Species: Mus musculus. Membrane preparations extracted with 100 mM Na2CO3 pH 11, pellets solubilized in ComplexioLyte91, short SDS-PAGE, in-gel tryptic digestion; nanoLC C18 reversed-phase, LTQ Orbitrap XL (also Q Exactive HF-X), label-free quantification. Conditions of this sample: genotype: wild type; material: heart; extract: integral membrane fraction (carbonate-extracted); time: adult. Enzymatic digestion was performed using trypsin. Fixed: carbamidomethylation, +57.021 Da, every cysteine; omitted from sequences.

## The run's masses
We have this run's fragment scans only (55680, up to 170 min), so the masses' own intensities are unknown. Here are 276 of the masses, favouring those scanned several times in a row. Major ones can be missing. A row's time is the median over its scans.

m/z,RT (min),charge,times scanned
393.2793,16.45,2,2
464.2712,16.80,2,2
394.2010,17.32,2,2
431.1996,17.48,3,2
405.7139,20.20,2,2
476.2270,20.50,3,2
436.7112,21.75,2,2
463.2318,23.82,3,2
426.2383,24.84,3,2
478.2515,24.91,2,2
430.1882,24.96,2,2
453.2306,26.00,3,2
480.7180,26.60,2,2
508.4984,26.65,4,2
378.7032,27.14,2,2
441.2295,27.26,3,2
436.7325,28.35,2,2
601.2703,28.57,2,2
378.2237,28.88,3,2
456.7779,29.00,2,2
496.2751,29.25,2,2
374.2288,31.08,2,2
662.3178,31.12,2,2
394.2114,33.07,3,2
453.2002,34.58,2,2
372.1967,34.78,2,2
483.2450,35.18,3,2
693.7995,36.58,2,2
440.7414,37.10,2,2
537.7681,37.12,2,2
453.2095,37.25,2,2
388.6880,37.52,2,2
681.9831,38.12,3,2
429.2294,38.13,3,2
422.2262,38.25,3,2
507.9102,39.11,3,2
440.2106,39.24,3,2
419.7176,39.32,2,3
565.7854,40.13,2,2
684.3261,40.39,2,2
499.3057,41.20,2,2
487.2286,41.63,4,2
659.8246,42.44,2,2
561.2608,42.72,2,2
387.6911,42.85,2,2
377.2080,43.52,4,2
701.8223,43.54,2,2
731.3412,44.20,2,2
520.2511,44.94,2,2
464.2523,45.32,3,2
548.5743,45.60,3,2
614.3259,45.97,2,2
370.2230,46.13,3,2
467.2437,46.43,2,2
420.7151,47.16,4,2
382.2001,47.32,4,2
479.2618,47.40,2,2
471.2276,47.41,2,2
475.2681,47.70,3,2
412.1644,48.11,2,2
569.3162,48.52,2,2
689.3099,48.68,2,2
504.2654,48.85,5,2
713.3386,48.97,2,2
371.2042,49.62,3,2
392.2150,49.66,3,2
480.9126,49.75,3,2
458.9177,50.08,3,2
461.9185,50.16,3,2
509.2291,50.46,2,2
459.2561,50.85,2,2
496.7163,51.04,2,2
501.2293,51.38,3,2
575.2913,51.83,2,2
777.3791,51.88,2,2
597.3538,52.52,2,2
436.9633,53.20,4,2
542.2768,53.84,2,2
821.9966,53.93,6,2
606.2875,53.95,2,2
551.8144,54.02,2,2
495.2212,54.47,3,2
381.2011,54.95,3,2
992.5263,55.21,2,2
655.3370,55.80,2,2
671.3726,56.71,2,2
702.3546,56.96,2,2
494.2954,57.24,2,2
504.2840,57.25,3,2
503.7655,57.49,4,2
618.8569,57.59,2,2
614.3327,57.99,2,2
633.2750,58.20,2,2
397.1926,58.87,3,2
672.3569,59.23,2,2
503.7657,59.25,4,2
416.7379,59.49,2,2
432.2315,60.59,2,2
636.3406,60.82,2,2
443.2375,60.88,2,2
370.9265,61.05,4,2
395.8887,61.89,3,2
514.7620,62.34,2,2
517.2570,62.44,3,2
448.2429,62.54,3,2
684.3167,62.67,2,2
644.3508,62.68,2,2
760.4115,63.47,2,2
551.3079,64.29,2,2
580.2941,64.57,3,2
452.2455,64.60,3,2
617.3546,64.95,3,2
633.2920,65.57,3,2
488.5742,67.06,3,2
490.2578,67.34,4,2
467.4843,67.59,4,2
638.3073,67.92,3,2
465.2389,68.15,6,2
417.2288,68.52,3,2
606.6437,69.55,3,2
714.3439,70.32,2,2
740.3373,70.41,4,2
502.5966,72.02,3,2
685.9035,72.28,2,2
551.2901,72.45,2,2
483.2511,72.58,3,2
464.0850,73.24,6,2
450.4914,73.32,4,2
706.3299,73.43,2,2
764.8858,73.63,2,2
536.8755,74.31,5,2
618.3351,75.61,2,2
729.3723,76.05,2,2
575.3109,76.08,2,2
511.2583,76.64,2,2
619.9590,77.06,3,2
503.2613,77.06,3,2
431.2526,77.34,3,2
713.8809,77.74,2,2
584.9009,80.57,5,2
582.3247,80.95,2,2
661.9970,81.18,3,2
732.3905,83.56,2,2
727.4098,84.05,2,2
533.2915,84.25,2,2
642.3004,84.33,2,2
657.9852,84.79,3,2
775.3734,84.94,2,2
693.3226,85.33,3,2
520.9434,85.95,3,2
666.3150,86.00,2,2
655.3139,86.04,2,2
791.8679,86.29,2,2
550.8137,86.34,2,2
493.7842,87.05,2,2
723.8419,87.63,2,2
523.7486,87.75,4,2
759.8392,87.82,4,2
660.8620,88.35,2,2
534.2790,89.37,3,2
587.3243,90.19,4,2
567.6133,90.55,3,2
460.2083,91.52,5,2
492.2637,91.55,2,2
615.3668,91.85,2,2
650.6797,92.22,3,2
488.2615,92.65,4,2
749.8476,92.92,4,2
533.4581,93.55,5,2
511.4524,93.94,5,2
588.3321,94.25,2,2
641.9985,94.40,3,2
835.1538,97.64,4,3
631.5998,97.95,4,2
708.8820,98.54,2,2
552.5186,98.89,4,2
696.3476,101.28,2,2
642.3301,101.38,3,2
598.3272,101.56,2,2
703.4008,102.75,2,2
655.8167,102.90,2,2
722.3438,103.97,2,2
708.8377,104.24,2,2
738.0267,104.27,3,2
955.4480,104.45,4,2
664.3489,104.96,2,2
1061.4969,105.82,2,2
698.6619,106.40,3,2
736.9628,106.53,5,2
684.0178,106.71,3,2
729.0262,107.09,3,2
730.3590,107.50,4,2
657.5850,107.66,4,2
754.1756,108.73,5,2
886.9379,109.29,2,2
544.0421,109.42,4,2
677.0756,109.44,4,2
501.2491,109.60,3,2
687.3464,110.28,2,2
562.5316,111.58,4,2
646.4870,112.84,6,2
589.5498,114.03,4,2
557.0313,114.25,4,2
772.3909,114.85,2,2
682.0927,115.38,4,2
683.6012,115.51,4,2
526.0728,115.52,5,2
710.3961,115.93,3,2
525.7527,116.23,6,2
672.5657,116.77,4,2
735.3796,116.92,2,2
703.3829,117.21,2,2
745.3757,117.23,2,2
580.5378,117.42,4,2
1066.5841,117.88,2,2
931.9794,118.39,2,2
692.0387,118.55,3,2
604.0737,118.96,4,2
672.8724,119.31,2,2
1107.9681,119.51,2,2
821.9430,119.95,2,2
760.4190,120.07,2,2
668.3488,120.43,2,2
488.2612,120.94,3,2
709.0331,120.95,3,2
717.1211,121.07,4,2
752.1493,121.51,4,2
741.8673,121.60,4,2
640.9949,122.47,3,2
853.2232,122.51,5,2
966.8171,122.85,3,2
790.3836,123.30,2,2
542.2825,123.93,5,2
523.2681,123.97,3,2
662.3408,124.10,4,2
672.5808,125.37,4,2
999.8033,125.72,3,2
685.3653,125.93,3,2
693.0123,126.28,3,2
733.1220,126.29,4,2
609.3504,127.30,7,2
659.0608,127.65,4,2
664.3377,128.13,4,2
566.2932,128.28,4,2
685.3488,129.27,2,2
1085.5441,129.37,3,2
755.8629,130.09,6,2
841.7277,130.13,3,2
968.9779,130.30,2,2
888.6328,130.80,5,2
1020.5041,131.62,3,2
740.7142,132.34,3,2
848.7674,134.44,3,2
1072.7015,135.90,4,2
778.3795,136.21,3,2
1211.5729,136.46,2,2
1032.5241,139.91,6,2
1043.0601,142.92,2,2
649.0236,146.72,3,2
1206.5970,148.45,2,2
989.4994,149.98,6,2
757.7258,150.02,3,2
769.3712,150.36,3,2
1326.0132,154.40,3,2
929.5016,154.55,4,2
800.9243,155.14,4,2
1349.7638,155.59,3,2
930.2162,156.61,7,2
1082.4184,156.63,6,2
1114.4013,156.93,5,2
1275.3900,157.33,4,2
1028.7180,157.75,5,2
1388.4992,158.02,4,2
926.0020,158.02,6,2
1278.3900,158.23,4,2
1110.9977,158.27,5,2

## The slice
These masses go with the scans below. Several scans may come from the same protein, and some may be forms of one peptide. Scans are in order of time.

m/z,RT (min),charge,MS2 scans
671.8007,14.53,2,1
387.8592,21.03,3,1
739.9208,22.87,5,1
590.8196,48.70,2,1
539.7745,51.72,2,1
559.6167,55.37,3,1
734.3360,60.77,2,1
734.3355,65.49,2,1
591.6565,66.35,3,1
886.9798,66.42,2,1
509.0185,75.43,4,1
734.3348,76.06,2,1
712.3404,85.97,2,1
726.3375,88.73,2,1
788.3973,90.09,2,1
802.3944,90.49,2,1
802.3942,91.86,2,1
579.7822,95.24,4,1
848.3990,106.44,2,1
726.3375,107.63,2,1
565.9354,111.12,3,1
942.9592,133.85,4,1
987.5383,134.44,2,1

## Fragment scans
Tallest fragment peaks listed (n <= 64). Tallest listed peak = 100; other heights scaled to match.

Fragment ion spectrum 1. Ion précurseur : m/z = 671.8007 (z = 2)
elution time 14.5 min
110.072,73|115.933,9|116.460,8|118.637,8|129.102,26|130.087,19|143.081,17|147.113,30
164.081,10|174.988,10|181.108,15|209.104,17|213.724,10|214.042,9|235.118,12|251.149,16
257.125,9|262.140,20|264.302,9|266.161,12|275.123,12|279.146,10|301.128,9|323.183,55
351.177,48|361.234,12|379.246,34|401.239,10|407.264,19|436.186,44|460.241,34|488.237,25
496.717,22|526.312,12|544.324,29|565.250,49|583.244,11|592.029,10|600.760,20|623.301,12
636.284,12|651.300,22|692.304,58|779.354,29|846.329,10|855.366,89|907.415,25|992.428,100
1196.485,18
Assignment: unidentified

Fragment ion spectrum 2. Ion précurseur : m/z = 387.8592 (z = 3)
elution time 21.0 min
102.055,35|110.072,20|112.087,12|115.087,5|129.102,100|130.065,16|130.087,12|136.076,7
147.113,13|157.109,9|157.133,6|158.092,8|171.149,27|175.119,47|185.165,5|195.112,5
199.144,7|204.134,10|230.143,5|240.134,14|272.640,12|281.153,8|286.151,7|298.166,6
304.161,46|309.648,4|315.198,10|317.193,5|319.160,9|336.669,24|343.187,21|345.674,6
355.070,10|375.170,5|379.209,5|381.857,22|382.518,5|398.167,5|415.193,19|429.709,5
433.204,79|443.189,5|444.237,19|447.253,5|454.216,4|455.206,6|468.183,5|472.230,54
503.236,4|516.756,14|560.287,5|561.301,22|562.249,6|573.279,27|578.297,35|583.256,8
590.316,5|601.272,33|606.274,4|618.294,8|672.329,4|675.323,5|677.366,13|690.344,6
Assignment: RWEEKEER
Estimated confidence: 0.99
Fragment matches: imm. E 102.055 | imm. R-NH3 112.087 | y1-H2O 157.109 | y1-NH3 158.092 | y1 175.119 | y4-NH3++ 272.640 | y4++ 281.153 | y2-H2O 286.151 | y2 304.161 | y5-H2O++ 336.669 | b2 343.187 | y5++ 345.674 | precursor-H2O+++ 381.857 | y3-H2O 415.193 | b6++ 429.709 | y3 433.204 | a3 444.237 | b3-H2O 454.216 | b3-NH3 455.206 | b3 472.230 | y7++ 503.236 | y4 561.301 | a4 573.279 | b4 601.272 | y5-H2O 672.329 | y5 690.344

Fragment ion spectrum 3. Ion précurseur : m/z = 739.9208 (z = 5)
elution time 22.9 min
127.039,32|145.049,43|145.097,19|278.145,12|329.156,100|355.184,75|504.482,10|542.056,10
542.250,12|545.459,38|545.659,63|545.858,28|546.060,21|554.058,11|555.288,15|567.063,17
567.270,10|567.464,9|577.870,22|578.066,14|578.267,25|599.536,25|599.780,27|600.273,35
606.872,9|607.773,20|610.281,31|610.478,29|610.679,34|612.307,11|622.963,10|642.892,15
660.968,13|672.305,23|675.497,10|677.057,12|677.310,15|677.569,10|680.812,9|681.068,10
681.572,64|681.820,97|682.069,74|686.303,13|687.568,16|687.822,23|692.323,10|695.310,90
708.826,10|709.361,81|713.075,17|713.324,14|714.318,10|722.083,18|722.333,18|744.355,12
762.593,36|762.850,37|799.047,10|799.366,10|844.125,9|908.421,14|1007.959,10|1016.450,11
Assignment: none found

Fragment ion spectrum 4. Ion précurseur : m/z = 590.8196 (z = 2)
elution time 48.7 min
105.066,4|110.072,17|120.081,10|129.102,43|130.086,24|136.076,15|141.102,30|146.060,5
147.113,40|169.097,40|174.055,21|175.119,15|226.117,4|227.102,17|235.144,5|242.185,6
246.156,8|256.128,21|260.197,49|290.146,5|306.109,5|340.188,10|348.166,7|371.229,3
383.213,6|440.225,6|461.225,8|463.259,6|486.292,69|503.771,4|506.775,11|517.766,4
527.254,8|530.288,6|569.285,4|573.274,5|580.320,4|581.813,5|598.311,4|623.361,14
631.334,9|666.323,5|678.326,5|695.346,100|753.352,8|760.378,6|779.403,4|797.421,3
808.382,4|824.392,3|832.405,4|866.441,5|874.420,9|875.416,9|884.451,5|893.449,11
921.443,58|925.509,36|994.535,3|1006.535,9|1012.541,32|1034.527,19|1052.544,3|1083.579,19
Assignment: PASPARDPELK
Estimated confidence: 0.99
Fragment matches: y1-H2O 129.102 | y1-NH3 130.086 | a2 141.102 | y1 147.113 | b2 169.097 | int(PE) 227.102 | y2-H2O 242.185 | b3 256.128 | y2 260.197 | int(PEL) 340.188 | y3-H2O 371.229 | int(PARD) 440.225 | b9++ 461.225 | y8++ 463.259 | y4 486.292 | y9++ 506.775 | b10++ 517.766 | b6 580.320 | precursor-H2O++ 581.813 | int(PARDPE) 666.323 | b7-NH3 678.326 | b7 695.346 | a9 893.449 | b9 921.443 | y8 925.509 | y9-H2O 994.535 | a10 1006.535 | y9 1012.541 | b10 1034.527 | y10 1083.579

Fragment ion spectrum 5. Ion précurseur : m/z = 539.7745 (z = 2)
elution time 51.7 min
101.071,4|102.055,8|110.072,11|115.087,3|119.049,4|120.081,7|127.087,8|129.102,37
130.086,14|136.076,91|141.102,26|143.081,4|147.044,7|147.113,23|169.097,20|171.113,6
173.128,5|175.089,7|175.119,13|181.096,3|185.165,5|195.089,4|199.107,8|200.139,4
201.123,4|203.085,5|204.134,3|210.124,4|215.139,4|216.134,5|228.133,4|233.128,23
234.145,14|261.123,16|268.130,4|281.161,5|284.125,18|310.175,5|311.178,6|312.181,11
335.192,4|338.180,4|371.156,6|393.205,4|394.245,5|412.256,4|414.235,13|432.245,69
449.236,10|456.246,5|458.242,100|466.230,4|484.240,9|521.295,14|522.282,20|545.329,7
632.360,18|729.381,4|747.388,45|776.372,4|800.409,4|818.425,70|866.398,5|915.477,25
Assignment: YPADSLPTSK
Estimated confidence: 0.99
Fragment matches: y1-H2O 129.102 | y1-NH3 130.086 | imm. Y 136.076 | int(PA-CO) 141.102 | y1 147.113 | int(PA) 169.097 | int(PT-CO) 171.113 | int(SL-CO) 173.128 | int(PT-H2O) 181.096 | int(PT) 199.107 | int(SL) 201.123 | y2-H2O 216.134 | a2 233.128 | y2 234.145 | b2 261.123 | int(PAD) 284.125 | y3 335.192 | int(PADS) 371.156 | y4-H2O 414.235 | y4 432.245 | y9-H2O++ 449.236 | y9++ 458.242 | int(PADSL) 484.240 | y5 545.329 | y6 632.360 | y7-H2O 729.381 | y7 747.388 | y8-H2O 800.409 | y8 818.425 | y9 915.477

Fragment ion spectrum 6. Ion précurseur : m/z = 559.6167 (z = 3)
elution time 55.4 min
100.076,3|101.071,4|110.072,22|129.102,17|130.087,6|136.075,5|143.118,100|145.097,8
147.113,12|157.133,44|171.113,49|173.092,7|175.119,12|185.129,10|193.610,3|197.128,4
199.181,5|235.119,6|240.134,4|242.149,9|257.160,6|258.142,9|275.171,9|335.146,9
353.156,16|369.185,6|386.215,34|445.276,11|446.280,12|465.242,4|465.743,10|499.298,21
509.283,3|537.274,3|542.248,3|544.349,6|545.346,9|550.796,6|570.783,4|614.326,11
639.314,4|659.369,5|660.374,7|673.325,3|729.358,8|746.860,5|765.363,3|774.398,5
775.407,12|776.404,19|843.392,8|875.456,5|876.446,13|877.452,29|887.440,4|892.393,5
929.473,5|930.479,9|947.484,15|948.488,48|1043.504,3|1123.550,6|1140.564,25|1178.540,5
Assignment: ALSQHPTVNDDLPNR
Estimated confidence: 0.99
Fragment matches: imm. Q 101.071 | imm. H 110.072 | a2 157.133 | y1 175.119 | b2 185.129 | y3++ 193.610 | int(SQH-H2O) 335.146 | int(SQH) 353.156 | y3-NH3 369.185 | y3 386.215 | b9-H2O++ 465.743 | y4 499.298 | a5 509.283 | b5 537.274 | y10++ 570.783 | y5 614.326 | y11++ 639.314 | y6 729.358 | y13++ 746.860 | y7 843.392 | b9-H2O 930.479 | b9 948.488 | y9 1043.504 | y10-NH3 1123.550 | y10 1140.564 | b11 1178.540

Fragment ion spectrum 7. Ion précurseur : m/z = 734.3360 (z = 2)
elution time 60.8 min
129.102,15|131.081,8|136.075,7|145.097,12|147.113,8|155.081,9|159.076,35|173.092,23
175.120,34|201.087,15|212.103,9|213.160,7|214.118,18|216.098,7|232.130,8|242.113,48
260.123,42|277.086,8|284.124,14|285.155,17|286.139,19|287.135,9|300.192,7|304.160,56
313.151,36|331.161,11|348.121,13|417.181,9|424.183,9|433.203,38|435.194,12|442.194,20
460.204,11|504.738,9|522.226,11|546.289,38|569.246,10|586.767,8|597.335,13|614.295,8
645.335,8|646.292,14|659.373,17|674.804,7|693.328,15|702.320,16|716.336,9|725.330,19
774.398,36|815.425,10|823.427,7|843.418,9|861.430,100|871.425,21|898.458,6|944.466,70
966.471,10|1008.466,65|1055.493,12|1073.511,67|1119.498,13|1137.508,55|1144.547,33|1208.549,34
Assignment: TGTAEM(ox)SS(fo)ILEER
Estimated confidence: 0.85
Competing matches: anything else - 0.15
Fragment matches: a2 131.081 | int(TA-CO) 145.097 | int(TA-H2O) 155.081 | b2 159.076 | int(TA) 173.092 | y1 175.120 | int(AE) 201.087 | a3 232.130 | b3-H2O 242.113 | b3 260.123 | int(EM(ox)) 277.086 | y2-NH3 287.135 | y2 304.160 | b4-H2O 313.151 | b4 331.161 | int(AEM(ox)) 348.121 | y3 433.203 | b5-H2O 442.194 | b5 460.204 | y8++ 504.738 | y4 546.289 | y11-H2O++ 646.292 | y5 659.373 | y12-H2O++ 674.804 | precursor-H2O++ 725.330 | y6 774.398 | y7-H2O 843.418 | y7 861.430 | y8-CH4SO 944.466 | y8 1008.466 | y9-CH4SO 1073.511 | y9-H2O 1119.498 | y9 1137.508 | y10-CH4SO 1144.547 | y10 1208.549

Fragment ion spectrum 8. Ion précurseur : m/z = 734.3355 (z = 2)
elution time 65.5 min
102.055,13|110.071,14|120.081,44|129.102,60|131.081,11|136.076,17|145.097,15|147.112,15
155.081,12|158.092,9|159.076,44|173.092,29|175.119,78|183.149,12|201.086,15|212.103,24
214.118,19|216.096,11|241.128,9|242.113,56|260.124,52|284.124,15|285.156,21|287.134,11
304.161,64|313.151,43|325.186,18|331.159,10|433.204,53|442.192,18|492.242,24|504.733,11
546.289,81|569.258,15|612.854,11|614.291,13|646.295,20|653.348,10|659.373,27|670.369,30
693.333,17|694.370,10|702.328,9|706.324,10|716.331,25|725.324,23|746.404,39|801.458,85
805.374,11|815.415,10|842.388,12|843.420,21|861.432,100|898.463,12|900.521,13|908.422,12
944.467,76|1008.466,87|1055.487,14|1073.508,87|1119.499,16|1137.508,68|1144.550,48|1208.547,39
Same precursor as scan 7, but 5 min later. A modification may sit on another residue here, which would move the fragments between the two sites. Recurring here: scan 7's y3, y4, y5, y7, y8, y8++, y9 and y10.
Assignment: TGTAEM(ox)S(fo)SILEER
Estimated confidence: 0.85
Competing matches: anything else - 0.15
Fragment matches: imm. E 102.055 | a2 131.081 | int(TA-CO) 145.097 | int(TA-H2O) 155.081 | y1-NH3 158.092 | b2 159.076 | int(TA) 173.092 | y1 175.119 | int(AE) 201.086 | b3-H2O 242.113 | b3 260.124 | y2-NH3 287.134 | y2 304.161 | b4-H2O 313.151 | b4 331.159 | y3 433.204 | b5-H2O 442.192 | y8++ 504.733 | y4 546.289 | y9++ 569.258 | y11-H2O++ 646.295 | y5 659.373 | precursor-H2O++ 725.324 | y6 746.404 | y7-H2O 843.420 | y7 861.432 | y8-CH4SO 944.467 | y8 1008.466 | y9-CH4SO 1073.508 | y9-H2O 1119.499 | y9 1137.508 | y10-CH4SO 1144.550 | y10 1208.547

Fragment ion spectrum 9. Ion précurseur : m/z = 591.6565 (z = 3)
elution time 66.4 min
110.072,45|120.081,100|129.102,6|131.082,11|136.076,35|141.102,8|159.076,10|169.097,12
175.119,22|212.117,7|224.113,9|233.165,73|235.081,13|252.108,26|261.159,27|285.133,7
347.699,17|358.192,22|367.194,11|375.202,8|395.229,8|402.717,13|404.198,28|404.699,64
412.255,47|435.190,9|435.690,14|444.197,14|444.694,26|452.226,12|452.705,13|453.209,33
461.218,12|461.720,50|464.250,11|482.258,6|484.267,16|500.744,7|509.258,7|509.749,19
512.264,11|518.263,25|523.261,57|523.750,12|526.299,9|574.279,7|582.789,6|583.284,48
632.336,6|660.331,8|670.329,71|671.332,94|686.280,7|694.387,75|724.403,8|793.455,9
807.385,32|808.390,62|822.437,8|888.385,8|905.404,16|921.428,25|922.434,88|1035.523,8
Assignment: SAPAPPTVSTAVPANPPAK
Estimated confidence: 0.85
Competing matches: anything else - 0.15
Fragment matches: y1-H2O 129.102 | a2 131.082 | b2 159.076 | y7++ 347.699 | y4-NH3 395.229 | y4 412.255 | y5 526.299 | y7 694.387 | y8 793.455

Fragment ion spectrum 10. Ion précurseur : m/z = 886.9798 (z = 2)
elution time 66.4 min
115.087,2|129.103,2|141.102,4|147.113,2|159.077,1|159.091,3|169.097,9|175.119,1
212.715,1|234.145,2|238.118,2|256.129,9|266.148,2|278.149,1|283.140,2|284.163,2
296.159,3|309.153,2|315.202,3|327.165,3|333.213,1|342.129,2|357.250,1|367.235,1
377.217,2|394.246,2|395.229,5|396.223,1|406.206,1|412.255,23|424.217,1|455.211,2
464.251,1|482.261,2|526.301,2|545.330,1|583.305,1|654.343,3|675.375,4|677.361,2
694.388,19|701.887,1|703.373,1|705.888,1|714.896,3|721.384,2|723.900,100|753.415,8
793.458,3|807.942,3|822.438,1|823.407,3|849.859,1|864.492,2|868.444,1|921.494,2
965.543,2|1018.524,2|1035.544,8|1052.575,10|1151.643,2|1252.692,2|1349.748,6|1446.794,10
The same neutral mass as scan 9, at another charge and at about the same time. Recurring here: that scan's b2, y4, y5, y7 and y8.
Assignment: SAPAPPTVSTAVPANPPAK
Estimated confidence: 0.99
Fragment matches: y1-H2O 129.103 | int(AP-CO) 141.102 | y1 147.113 | b2 159.077 | int(AP) 169.097 | b3-H2O 238.118 | b3 256.129 | int(PAP) 266.148 | int(PPT-H2O) 278.149 | int(PAN) 283.140 | int(PPT) 296.159 | b4-H2O 309.153 | y3 315.202 | b4 327.165 | y4-H2O 394.246 | y4-NH3 395.229 | a5 396.223 | b5-H2O 406.206 | y4 412.255 | b5 424.217 | int(PAPPT) 464.251 | int(PPTVS) 482.261 | y5 526.301 | int(PPTVST) 583.305 | y14++ 675.375 | y7-NH3 677.361 | y7 694.388 | b8-H2O 703.373 | y15-H2O++ 714.896 | b8 721.384 | y15++ 723.900 | y8 793.458 | y17++ 807.942 | y9 864.492 | y10 965.543 | y11-NH3 1035.544 | y11 1052.575 | y12 1151.643 | y13 1252.692 | y14 1349.748 | y15 1446.794

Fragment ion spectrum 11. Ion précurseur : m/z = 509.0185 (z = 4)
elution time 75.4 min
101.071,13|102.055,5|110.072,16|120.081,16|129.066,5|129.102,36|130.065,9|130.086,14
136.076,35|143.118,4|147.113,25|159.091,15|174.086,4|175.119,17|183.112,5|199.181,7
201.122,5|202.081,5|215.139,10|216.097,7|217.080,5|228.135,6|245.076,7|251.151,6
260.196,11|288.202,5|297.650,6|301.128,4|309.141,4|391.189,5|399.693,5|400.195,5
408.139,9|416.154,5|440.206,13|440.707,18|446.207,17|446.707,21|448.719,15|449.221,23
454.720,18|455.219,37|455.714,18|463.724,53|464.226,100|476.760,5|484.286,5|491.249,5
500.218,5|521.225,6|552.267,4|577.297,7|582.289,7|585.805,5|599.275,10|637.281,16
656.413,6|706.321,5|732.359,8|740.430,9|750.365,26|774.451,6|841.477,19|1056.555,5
Assignment: TKDEYLINSQTTEHIIK
Estimated confidence: 0.99
Fragment matches: imm. Q 101.071 | imm. E 102.055 | imm. H 110.072 | y1-H2O 129.102 | y1-NH3 130.086 | imm. Y 136.076 | y1 147.113 | y2 260.196 | int(DEY) 408.139 | y8-NH3++ 476.760 | int(DEYL) 521.225 | y10-NH3++ 577.297 | y10++ 585.805 | b5 637.281 | b6-H2O 732.359 | y6 740.430 | b6 750.365 | y7 841.477 | y9 1056.555

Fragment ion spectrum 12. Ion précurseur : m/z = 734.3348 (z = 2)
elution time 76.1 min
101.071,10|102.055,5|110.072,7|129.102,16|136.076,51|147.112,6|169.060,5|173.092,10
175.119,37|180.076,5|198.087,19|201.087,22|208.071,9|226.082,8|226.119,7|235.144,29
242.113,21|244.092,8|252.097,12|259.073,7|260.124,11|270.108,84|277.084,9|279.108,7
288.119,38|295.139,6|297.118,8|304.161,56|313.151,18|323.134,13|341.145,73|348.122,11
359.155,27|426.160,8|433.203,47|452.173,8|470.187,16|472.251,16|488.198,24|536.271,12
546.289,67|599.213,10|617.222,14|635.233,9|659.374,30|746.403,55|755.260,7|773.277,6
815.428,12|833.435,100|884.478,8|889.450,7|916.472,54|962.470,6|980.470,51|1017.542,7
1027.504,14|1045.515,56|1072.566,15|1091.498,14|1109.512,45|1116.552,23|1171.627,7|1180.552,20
Same precursor as scan 8, but 11 min later. A modification may sit on another residue here, which would move the fragments between the two sites. Recurring here: that scan's y1, y2, y3, y4, y5 and y6.
Assignment: (fo)-TGTAEM(ox)SSILEER
Estimated confidence: 0.85
Competing matches: anything else - 0.15
Fragment matches: a1 102.055 | b2-H2O 169.060 | int(TA) 173.092 | y1 175.119 | int(AE) 201.087 | int(EM(ox)-H2O) 259.073 | a3 260.124 | b3-H2O 270.108 | int(EM(ox)) 277.084 | b3 288.119 | y2 304.161 | b4-H2O 341.145 | int(AEM(ox)) 348.122 | b4 359.155 | y3 433.203 | b5-H2O 470.187 | b5 488.198 | y4 546.289 | b6-H2O 617.222 | b6 635.233 | y5 659.374 | y6 746.403 | y7-H2O 815.428 | y7 833.435 | y8-CH4SO 916.472 | y8 980.470 | y9-CH4SO 1045.515 | y9-H2O 1091.498 | y9 1109.512 | y10-CH4SO 1116.552 | y10 1180.552

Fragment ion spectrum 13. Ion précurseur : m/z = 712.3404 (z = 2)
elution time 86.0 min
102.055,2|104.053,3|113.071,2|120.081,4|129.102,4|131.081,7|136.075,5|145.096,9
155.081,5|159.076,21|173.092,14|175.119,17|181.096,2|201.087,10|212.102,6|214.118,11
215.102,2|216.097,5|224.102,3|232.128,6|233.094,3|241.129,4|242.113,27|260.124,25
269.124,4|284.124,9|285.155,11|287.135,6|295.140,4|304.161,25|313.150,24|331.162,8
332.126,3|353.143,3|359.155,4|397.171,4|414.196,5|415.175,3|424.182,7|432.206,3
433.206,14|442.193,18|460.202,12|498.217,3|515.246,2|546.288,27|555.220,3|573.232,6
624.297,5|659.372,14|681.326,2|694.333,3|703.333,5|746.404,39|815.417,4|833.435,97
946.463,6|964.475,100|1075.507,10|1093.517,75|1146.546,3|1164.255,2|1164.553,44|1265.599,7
Compared with scan 12, this peptide measures about 43.99 Da lighter. The peaks in common include that scan's y1, y2, y3, y4, y5, y6 and y7.
Assignment: TGTAEMSSILEER
Estimated confidence: 0.99
Fragment matches: imm. E 102.055 | imm. M 104.053 | a2 131.081 | int(TA-CO) 145.096 | int(TA-H2O) 155.081 | b2 159.076 | int(TA) 173.092 | y1 175.119 | int(AE) 201.087 | a3 232.128 | b3-H2O 242.113 | b3 260.124 | y2-NH3 287.135 | y2 304.161 | b4-H2O 313.150 | b4 331.162 | int(AEM) 332.126 | int(GTAE) 359.155 | a5 432.206 | y3 433.206 | b5-H2O 442.193 | b5 460.202 | y4 546.288 | b6-H2O 573.232 | y11-H2O++ 624.297 | y5 659.372 | precursor-H2O++ 703.333 | y6 746.404 | y7 833.435 | y8-H2O 946.463 | y8 964.475 | y9-H2O 1075.507 | y9 1093.517 | y10-H2O 1146.546 | y10 1164.553 | y11 1265.599

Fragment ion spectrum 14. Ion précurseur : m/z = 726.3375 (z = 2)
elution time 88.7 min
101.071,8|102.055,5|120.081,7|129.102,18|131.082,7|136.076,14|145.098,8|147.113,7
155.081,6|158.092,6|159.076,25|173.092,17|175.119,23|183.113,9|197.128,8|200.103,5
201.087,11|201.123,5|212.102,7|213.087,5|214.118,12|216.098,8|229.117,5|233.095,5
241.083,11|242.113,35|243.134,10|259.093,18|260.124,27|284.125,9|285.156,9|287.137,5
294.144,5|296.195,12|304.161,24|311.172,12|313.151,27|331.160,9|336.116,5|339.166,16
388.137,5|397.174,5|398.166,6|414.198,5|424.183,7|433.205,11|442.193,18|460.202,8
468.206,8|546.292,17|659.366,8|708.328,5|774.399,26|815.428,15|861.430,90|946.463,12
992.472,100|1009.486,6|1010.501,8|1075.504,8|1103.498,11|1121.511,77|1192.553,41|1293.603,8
Relative to scan 12, this peptide measures about 15.99 Da lighter. Recurring here: that scan's y1, y2, y3, y4 and y5.
Assignment: TGTAEMSS(fo)ILEER
Estimated confidence: 0.90
Fragment matches: imm. E 102.055 | a2 131.082 | int(TA-CO) 145.098 | int(TA-H2O) 155.081 | y1-NH3 158.092 | b2 159.076 | int(TA) 173.092 | y1 175.119 | int(AE) 201.087 | int(S(fo)I-CO) 201.123 | int(S(fo)I) 229.117 | int(EE-H2O) 241.083 | b3-H2O 242.113 | int(LE) 243.134 | int(EE) 259.093 | b3 260.124 | y2-NH3 287.137 | y2 304.161 | b4-H2O 313.151 | b4 331.160 | y3 433.205 | b5-H2O 442.193 | b5 460.202 | y4 546.292 | y5 659.366 | y6 774.399 | y7 861.430 | y8 992.472 | y9-H2O 1103.498 | y9 1121.511 | y10 1192.553 | y11 1293.603

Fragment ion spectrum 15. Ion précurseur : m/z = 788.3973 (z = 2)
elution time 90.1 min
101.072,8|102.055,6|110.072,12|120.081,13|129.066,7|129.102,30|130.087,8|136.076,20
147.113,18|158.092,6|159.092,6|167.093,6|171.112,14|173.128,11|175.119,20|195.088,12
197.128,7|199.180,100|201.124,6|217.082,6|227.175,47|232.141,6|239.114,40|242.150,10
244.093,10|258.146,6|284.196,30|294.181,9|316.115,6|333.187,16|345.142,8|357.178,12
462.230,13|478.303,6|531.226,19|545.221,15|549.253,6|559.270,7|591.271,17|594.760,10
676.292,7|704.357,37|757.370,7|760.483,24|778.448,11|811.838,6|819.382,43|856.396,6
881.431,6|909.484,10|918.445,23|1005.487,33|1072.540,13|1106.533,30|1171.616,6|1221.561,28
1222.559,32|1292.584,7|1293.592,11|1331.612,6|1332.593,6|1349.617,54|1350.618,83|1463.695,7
Assignment: ILGADTSVDLEETGR
Estimated confidence: 0.99
Fragment matches: int(GA-CO) 101.072 | imm. E 102.055 | int(GA) 129.066 | y1-NH3 158.092 | int(LG) 171.112 | y1 175.119 | a2 199.180 | int(DT) 217.082 | b2 227.175 | y2 232.141 | int(LGA) 242.150 | int(GAD) 244.093 | b3 284.196 | y3 333.187 | int(GADT) 345.142 | int(LGAD) 357.178 | y4 462.230 | y5 591.271 | y6 704.357 | y7 819.382 | y8 918.445 | y9 1005.487 | y10 1106.533 | y11 1221.561 | y11 M+1 1222.559 | y12 1292.584 | y12 M+1 1293.592 | y13-H2O 1331.612 | y13-NH3 1332.593 | y13 1349.617 | y13 M+1 1350.618

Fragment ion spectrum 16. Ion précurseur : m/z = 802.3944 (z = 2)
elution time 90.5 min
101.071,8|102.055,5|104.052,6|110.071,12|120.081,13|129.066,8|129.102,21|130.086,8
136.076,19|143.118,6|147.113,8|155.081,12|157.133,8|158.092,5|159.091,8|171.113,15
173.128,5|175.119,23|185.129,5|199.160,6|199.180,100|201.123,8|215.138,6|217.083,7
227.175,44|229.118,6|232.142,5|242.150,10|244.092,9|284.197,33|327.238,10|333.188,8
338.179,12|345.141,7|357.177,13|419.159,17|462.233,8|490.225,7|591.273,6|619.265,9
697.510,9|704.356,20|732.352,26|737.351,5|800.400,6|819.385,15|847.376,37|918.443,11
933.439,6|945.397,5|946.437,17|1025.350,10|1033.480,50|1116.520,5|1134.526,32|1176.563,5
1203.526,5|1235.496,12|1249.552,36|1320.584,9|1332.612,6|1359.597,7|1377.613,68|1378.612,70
Against scan 15, the neutral mass is about 27.99 Da heavier. The peaks in common include scan 15's b3, y1, y2, y3, y4, y5, y6 and y7. Moved by the same mass: that scan's y9 to 1033.480, y10 to 1134.526, y11 to 1249.552, y12 to 1320.584, y13 to 1377.613.
Assignment: ILGADTS(fo)VDLEETGR
Estimated confidence: 0.65
Competing matches: ILGADTSVDLEET(fo)GR - 0.05; anything else - 0.30
Fragment matches (best match): int(GA-CO) 101.071 | imm. E 102.055 | int(GA) 129.066 | int(LG-CO) 143.118 | y1-NH3 158.092 | int(LG) 171.113 | y1 175.119 | a2 199.180 | int(DL-CO) 201.123 | int(DT) 217.083 | b2 227.175 | int(DL) 229.118 | y2 232.142 | int(LGA) 242.150 | int(GAD) 244.092 | b3 284.197 | y3 333.188 | int(GADT) 345.141 | int(LGAD) 357.177 | y4 462.233 | y5 591.273 | y6 704.356 | y7 819.385 | y9 1033.480 | y10-H2O 1116.520 | y10 1134.526 | y11 1249.552 | y12 1320.584 | y13-H2O 1359.597 | y13 1377.613 | y13 M+1 1378.612

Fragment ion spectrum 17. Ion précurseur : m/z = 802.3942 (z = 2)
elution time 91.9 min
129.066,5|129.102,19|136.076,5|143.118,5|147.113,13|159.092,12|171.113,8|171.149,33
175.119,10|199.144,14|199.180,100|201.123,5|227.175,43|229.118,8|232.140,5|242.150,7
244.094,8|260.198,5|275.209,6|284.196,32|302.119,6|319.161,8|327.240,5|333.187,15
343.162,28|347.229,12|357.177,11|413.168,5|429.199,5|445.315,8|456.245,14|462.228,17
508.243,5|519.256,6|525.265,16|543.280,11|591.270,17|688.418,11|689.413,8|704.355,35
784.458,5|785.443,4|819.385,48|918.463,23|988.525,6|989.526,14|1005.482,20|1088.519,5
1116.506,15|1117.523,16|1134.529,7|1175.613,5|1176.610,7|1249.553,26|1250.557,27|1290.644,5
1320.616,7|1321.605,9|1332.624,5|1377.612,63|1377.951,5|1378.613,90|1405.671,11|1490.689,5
Compared with scan 15, this peptide measures about 27.99 Da heavier. Shared peaks include that scan's y2, y3, y4, y5, y6, y7, y8 and y9. Moved by the same mass: scan 15's y10 to 1134.529, y11 to 1249.553, y13 to 1377.612.
Assignment: ILGADT(fo)SVDLEETGR
Estimated confidence: 0.90
Fragment matches: int(GA) 129.066 | int(LG-CO) 143.118 | int(LG) 171.113 | y1 175.119 | a2 199.180 | int(DL-CO) 201.123 | b2 227.175 | int(DL) 229.118 | y2 232.140 | int(LGA) 242.150 | int(GAD) 244.094 | b3 284.196 | y3 333.187 | int(LGAD) 357.177 | y4 462.228 | y5 591.270 | y6 704.355 | y7 819.385 | y8 918.463 | y9 1005.482 | y10-H2O 1116.506 | y10 1134.529 | y11 1249.553 | y11 M+1 1250.557 | y13 1377.612 | y13 M+1 1378.613 | y14 1490.689

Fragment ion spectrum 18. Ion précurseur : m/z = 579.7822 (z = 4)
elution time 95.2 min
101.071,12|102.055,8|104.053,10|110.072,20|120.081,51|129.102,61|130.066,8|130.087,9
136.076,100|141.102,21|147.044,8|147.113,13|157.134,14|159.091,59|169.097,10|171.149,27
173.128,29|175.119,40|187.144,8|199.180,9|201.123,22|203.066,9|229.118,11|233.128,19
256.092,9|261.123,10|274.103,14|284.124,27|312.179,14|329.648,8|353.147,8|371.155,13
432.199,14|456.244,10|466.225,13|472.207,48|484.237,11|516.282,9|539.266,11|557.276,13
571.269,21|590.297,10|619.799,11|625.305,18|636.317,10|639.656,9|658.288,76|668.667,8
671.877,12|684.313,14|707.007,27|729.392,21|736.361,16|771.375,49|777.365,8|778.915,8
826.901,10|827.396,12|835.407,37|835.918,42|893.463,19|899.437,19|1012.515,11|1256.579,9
Assignment: YPADSLPTSKEDLQLWCHR
Estimated confidence: 0.99
Fragment matches: imm. Q 101.071 | imm. E 102.055 | imm. H 110.072 | imm. Y 136.076 | int(PA-CO) 141.102 | imm. W 159.091 | int(PA) 169.097 | int(SL-CO) 173.128 | y1 175.119 | int(SL) 201.123 | int(DS) 203.066 | int(DL) 229.118 | a2 233.128 | int(ADS-H2O) 256.092 | b2 261.123 | int(ADS) 274.103 | int(PAD) 284.124 | y2 312.179 | y4++ 329.648 | int(PADS) 371.155 | y3 472.207 | int(PADSL) 484.237 | y13+++ 557.276 | y4 658.288 | y11++ 736.361 | y5 771.375 | y13-NH3++ 826.901 | b8-H2O 827.396 | y13++ 835.407 | y6 899.437 | y7 1012.515 | y9 1256.579

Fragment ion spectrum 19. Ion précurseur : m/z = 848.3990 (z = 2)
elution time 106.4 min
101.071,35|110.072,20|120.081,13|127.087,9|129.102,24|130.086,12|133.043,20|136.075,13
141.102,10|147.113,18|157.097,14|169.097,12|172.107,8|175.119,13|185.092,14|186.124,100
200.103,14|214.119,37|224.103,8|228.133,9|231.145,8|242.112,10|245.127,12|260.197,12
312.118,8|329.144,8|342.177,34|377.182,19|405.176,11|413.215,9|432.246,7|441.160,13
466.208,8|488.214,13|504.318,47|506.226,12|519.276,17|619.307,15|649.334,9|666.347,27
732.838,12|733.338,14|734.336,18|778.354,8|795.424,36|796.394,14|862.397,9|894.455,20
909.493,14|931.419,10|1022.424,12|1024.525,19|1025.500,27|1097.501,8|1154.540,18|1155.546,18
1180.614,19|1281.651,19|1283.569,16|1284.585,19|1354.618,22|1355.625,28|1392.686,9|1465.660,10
Assignment: NVQAEEMVEFSS(fo)GLK
Estimated confidence: 0.85
Competing matches: anything else - 0.15
Fragment matches: imm. Q 101.071 | imm. F 120.081 | y1-H2O 129.102 | y1-NH3 130.086 | y1 147.113 | a2 186.124 | b2 214.119 | y2 260.197 | int(QAE) 329.144 | b3 342.177 | b4 413.215 | y4 432.246 | y5 519.276 | y6 666.347 | y13-H2O++ 732.838 | y13-H2O++ M+1 733.338 | y7-NH3 778.354 | y8 894.455 | y9 1025.500 | y10 1154.540 | y10 M+1 1155.546 | y11 1283.569 | y12 1354.618 | y12 M+1 1355.625 | y13-NH3 1465.660

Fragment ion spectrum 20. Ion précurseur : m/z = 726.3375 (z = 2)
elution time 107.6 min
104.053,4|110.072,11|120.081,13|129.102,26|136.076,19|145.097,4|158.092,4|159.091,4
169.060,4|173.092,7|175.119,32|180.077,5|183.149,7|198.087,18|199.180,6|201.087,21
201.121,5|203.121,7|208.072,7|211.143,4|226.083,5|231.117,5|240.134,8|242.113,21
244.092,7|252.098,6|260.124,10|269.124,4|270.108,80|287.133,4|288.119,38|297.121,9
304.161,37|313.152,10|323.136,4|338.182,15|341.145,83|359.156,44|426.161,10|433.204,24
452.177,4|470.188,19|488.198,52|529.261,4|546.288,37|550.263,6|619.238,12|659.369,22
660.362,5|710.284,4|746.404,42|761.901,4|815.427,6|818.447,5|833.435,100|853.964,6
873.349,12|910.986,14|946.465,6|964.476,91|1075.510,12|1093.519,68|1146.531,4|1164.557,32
The same precursor as scan 14, but 19 min later. A modification may sit on another residue here, which would move the fragments between the two sites. Recurring here: that scan's y1, y2, y3, y4 and y5.
Assignment: (fo)-TGTAEMSSILEER
Estimated confidence: 0.90
Fragment matches: imm. M 104.053 | int(TA-CO) 145.097 | y1-NH3 158.092 | b2-H2O 169.060 | int(TA) 173.092 | y1 175.119 | int(AE) 201.087 | int(SI) 201.121 | a3 260.124 | b3-H2O 270.108 | y2-NH3 287.133 | b3 288.119 | y2 304.161 | b4-H2O 341.145 | b4 359.156 | y3 433.204 | b5-H2O 470.188 | b5 488.198 | y4-NH3 529.261 | y4 546.288 | b6 619.238 | y5 659.369 | y6 746.404 | y7-H2O 815.427 | y7 833.435 | y8-H2O 946.465 | y8 964.476 | y9-H2O 1075.510 | y9 1093.519 | y10 1164.557

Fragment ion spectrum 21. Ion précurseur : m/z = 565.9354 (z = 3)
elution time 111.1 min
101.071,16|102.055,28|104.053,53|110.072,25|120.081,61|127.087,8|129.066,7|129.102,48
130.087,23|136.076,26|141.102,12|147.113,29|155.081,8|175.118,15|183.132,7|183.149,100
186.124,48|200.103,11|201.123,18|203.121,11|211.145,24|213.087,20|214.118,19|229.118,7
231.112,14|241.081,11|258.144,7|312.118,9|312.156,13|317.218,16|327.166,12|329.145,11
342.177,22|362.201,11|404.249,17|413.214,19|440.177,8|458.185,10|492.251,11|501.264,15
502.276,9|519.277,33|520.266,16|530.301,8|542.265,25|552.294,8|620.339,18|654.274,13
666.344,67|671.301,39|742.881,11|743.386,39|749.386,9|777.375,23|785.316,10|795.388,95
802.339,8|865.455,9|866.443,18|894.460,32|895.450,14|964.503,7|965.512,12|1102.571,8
The same neutral mass as scan 19, in a different charge state, but 5 min later. A modification may sit on another residue here, which would move the fragments between the two sites. The peaks in common include scan 19's b2, b3, b4, y1, y5, y6 and y8.
Assignment: NVQAEEMVEFS(fo)SGLK
Estimated confidence: 0.85
Competing matches: anything else - 0.15
Fragment matches: imm. Q 101.071 | imm. E 102.055 | imm. M 104.053 | imm. F 120.081 | y1-H2O 129.102 | y1-NH3 130.087 | y1 147.113 | a2 186.124 | int(QA) 200.103 | int(VE-CO) 201.123 | b2 214.118 | int(VE) 229.118 | int(SGL) 258.144 | y3 317.218 | int(QAE) 329.145 | b3 342.177 | y4 404.249 | b4 413.214 | int(QAEE) 458.185 | y5-H2O 501.264 | y5 519.277 | b6-NH3 654.274 | y6 666.344 | b6 671.301 | y7-H2O 777.375 | b7-NH3 785.316 | y7 795.388 | b7 802.339 | y8 894.460

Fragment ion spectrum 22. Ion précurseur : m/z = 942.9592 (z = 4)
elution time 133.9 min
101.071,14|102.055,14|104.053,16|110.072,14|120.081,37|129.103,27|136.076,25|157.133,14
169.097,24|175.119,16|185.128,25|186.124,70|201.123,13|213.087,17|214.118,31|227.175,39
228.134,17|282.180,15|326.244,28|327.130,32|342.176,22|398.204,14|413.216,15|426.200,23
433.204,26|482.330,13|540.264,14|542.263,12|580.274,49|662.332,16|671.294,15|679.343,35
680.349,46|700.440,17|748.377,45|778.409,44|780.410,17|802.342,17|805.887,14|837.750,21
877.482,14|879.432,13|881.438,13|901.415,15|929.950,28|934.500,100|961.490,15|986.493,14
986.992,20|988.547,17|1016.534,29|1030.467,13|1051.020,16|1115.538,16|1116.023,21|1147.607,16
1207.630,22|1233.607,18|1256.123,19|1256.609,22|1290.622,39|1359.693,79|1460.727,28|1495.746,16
Against scan 21, this peptide measures about 2073.02 Da heavier. Shared peaks include that scan's b2, b3, b4, b6 and b7.
Assignment: NVQAEEMVEFSSGLKGM(ox)SLNLEPDNVGVVVFGNDK
Estimated confidence: 0.90
Fragment matches: imm. Q 101.071 | imm. E 102.055 | imm. M 104.053 | imm. F 120.081 | y1-H2O 129.103 | a2 186.124 | int(SL) 201.123 | int(PD) 213.087 | b2 214.118 | int(VQ) 228.134 | int(PDN) 327.130 | b3 342.176 | b4 413.216 | int(PDNV) 426.200 | y4 433.204 | b5 542.263 | y5 580.274 | b6 671.294 | y6 679.343 | y13++ 680.349 | y7 778.409 | b7 802.342 | y8 877.482 | b8 901.415 | y9 934.500 | y10-NH3 1016.534 | b9 1030.467 | y11 1147.607 | y13 1359.693

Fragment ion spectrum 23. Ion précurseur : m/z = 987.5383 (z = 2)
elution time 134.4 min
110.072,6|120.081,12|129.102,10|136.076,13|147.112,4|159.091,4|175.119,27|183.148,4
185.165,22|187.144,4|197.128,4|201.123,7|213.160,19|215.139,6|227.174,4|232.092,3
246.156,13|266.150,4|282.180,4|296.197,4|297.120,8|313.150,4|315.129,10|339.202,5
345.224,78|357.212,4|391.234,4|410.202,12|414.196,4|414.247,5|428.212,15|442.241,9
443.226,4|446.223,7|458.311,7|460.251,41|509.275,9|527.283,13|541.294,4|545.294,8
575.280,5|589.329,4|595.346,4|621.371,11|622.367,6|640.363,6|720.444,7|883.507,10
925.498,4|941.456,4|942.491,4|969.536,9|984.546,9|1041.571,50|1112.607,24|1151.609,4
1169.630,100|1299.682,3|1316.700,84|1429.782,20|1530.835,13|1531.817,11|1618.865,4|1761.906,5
Assignment: VLSGSTLFGAGTYVYLVAR
Estimated confidence: 0.99
Fragment matches: imm. F 120.081 | imm. Y 136.076 | y1 175.119 | a2 185.165 | int(TL-CO) 187.144 | int(TL-H2O) 197.128 | int(LS) 201.123 | b2 213.160 | int(TL) 215.139 | int(SGS) 232.092 | y2 246.156 | b3-H2O 282.180 | b4-H2O 339.202 | y3 345.224 | b4 357.212 | y4 458.311 | b6-H2O 527.283 | b6 545.294 | y5 621.371 | b7-H2O 640.363 | y6 720.444 | y7 883.507 | y8 984.546 | y9 1041.571 | y10 1112.607 | y11-H2O 1151.609 | y11 1169.630 | y12-NH3 1299.682 | y12 1316.700 | y13 1429.782 | y14 1530.835 | y17 1761.906

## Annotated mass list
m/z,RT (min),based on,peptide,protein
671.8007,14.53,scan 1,not assigned,-
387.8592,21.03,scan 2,RWEEKEER,Lclat1
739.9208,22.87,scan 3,not assigned,-
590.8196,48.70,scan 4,PASPARDPELK,Dmac1
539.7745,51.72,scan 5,YPADSLPTSK,Lclat1
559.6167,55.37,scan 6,ALSQHPTVNDDLPNR,Fmo5
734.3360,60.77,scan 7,TGTAEM(ox)SS(fo)ILEER,Atp5f1a
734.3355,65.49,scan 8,TGTAEM(ox)S(fo)SILEER,Atp5f1a
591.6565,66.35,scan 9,SAPAPPTVSTAVPANPPAK,Dmac1
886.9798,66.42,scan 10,SAPAPPTVSTAVPANPPAK,Dmac1
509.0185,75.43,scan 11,TKDEYLINSQTTEHIIK,Iars2
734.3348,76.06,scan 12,(fo)-TGTAEM(ox)SSILEER,Atp5f1a
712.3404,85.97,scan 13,TGTAEMSSILEER,Atp5f1a
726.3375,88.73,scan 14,TGTAEMSS(fo)ILEER,Atp5f1a
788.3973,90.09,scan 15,ILGADTSVDLEETGR,Atp5f1a
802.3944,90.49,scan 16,ILGADTS(fo)VDLEETGR (uncertain),"Atp5f1a, if the peptide is right"
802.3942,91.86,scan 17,ILGADT(fo)SVDLEETGR,Atp5f1a
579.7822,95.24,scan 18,YPADSLPTSKEDLQLWCHR,Lclat1
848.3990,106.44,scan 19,NVQAEEMVEFSS(fo)GLK,Atp5f1a
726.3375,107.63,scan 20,(fo)-TGTAEMSSILEER,Atp5f1a
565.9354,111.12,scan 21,NVQAEEMVEFS(fo)SGLK,Atp5f1a
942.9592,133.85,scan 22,NVQAEEMVEFSSGLKGM(ox)SLNLEPDNVGVVVFGNDK,Atp5f1a
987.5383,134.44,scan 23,VLSGSTLFGAGTYVYLVAR,Dmac1

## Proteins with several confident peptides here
- Scans 2, 5 and 18: 3 peptides of Lysocardiolipin acyltransferase 1 (Lclat1, Q3UN02). These scans cover residues 250-276 of its 376 residues.
- Scans 4, 9, 10 and 23: 3 peptides of Distal membrane-arm assembly complex protein 1 (Dmac1, Q9CQ00). These scans cover residues 12-30, 34-44 and 51-69 of its 111 residues.
- Scans 7, 8, 12, 13, 14, 15, 17, 19, 20, 21 and 22: 4 peptides of ATP synthase F(1) complex subunit alpha, mitochondrial (Atp5f1a, Q03265). These scans cover residues 46-73 and 89-123 of its 553 residues. Scan 16 may belong here too.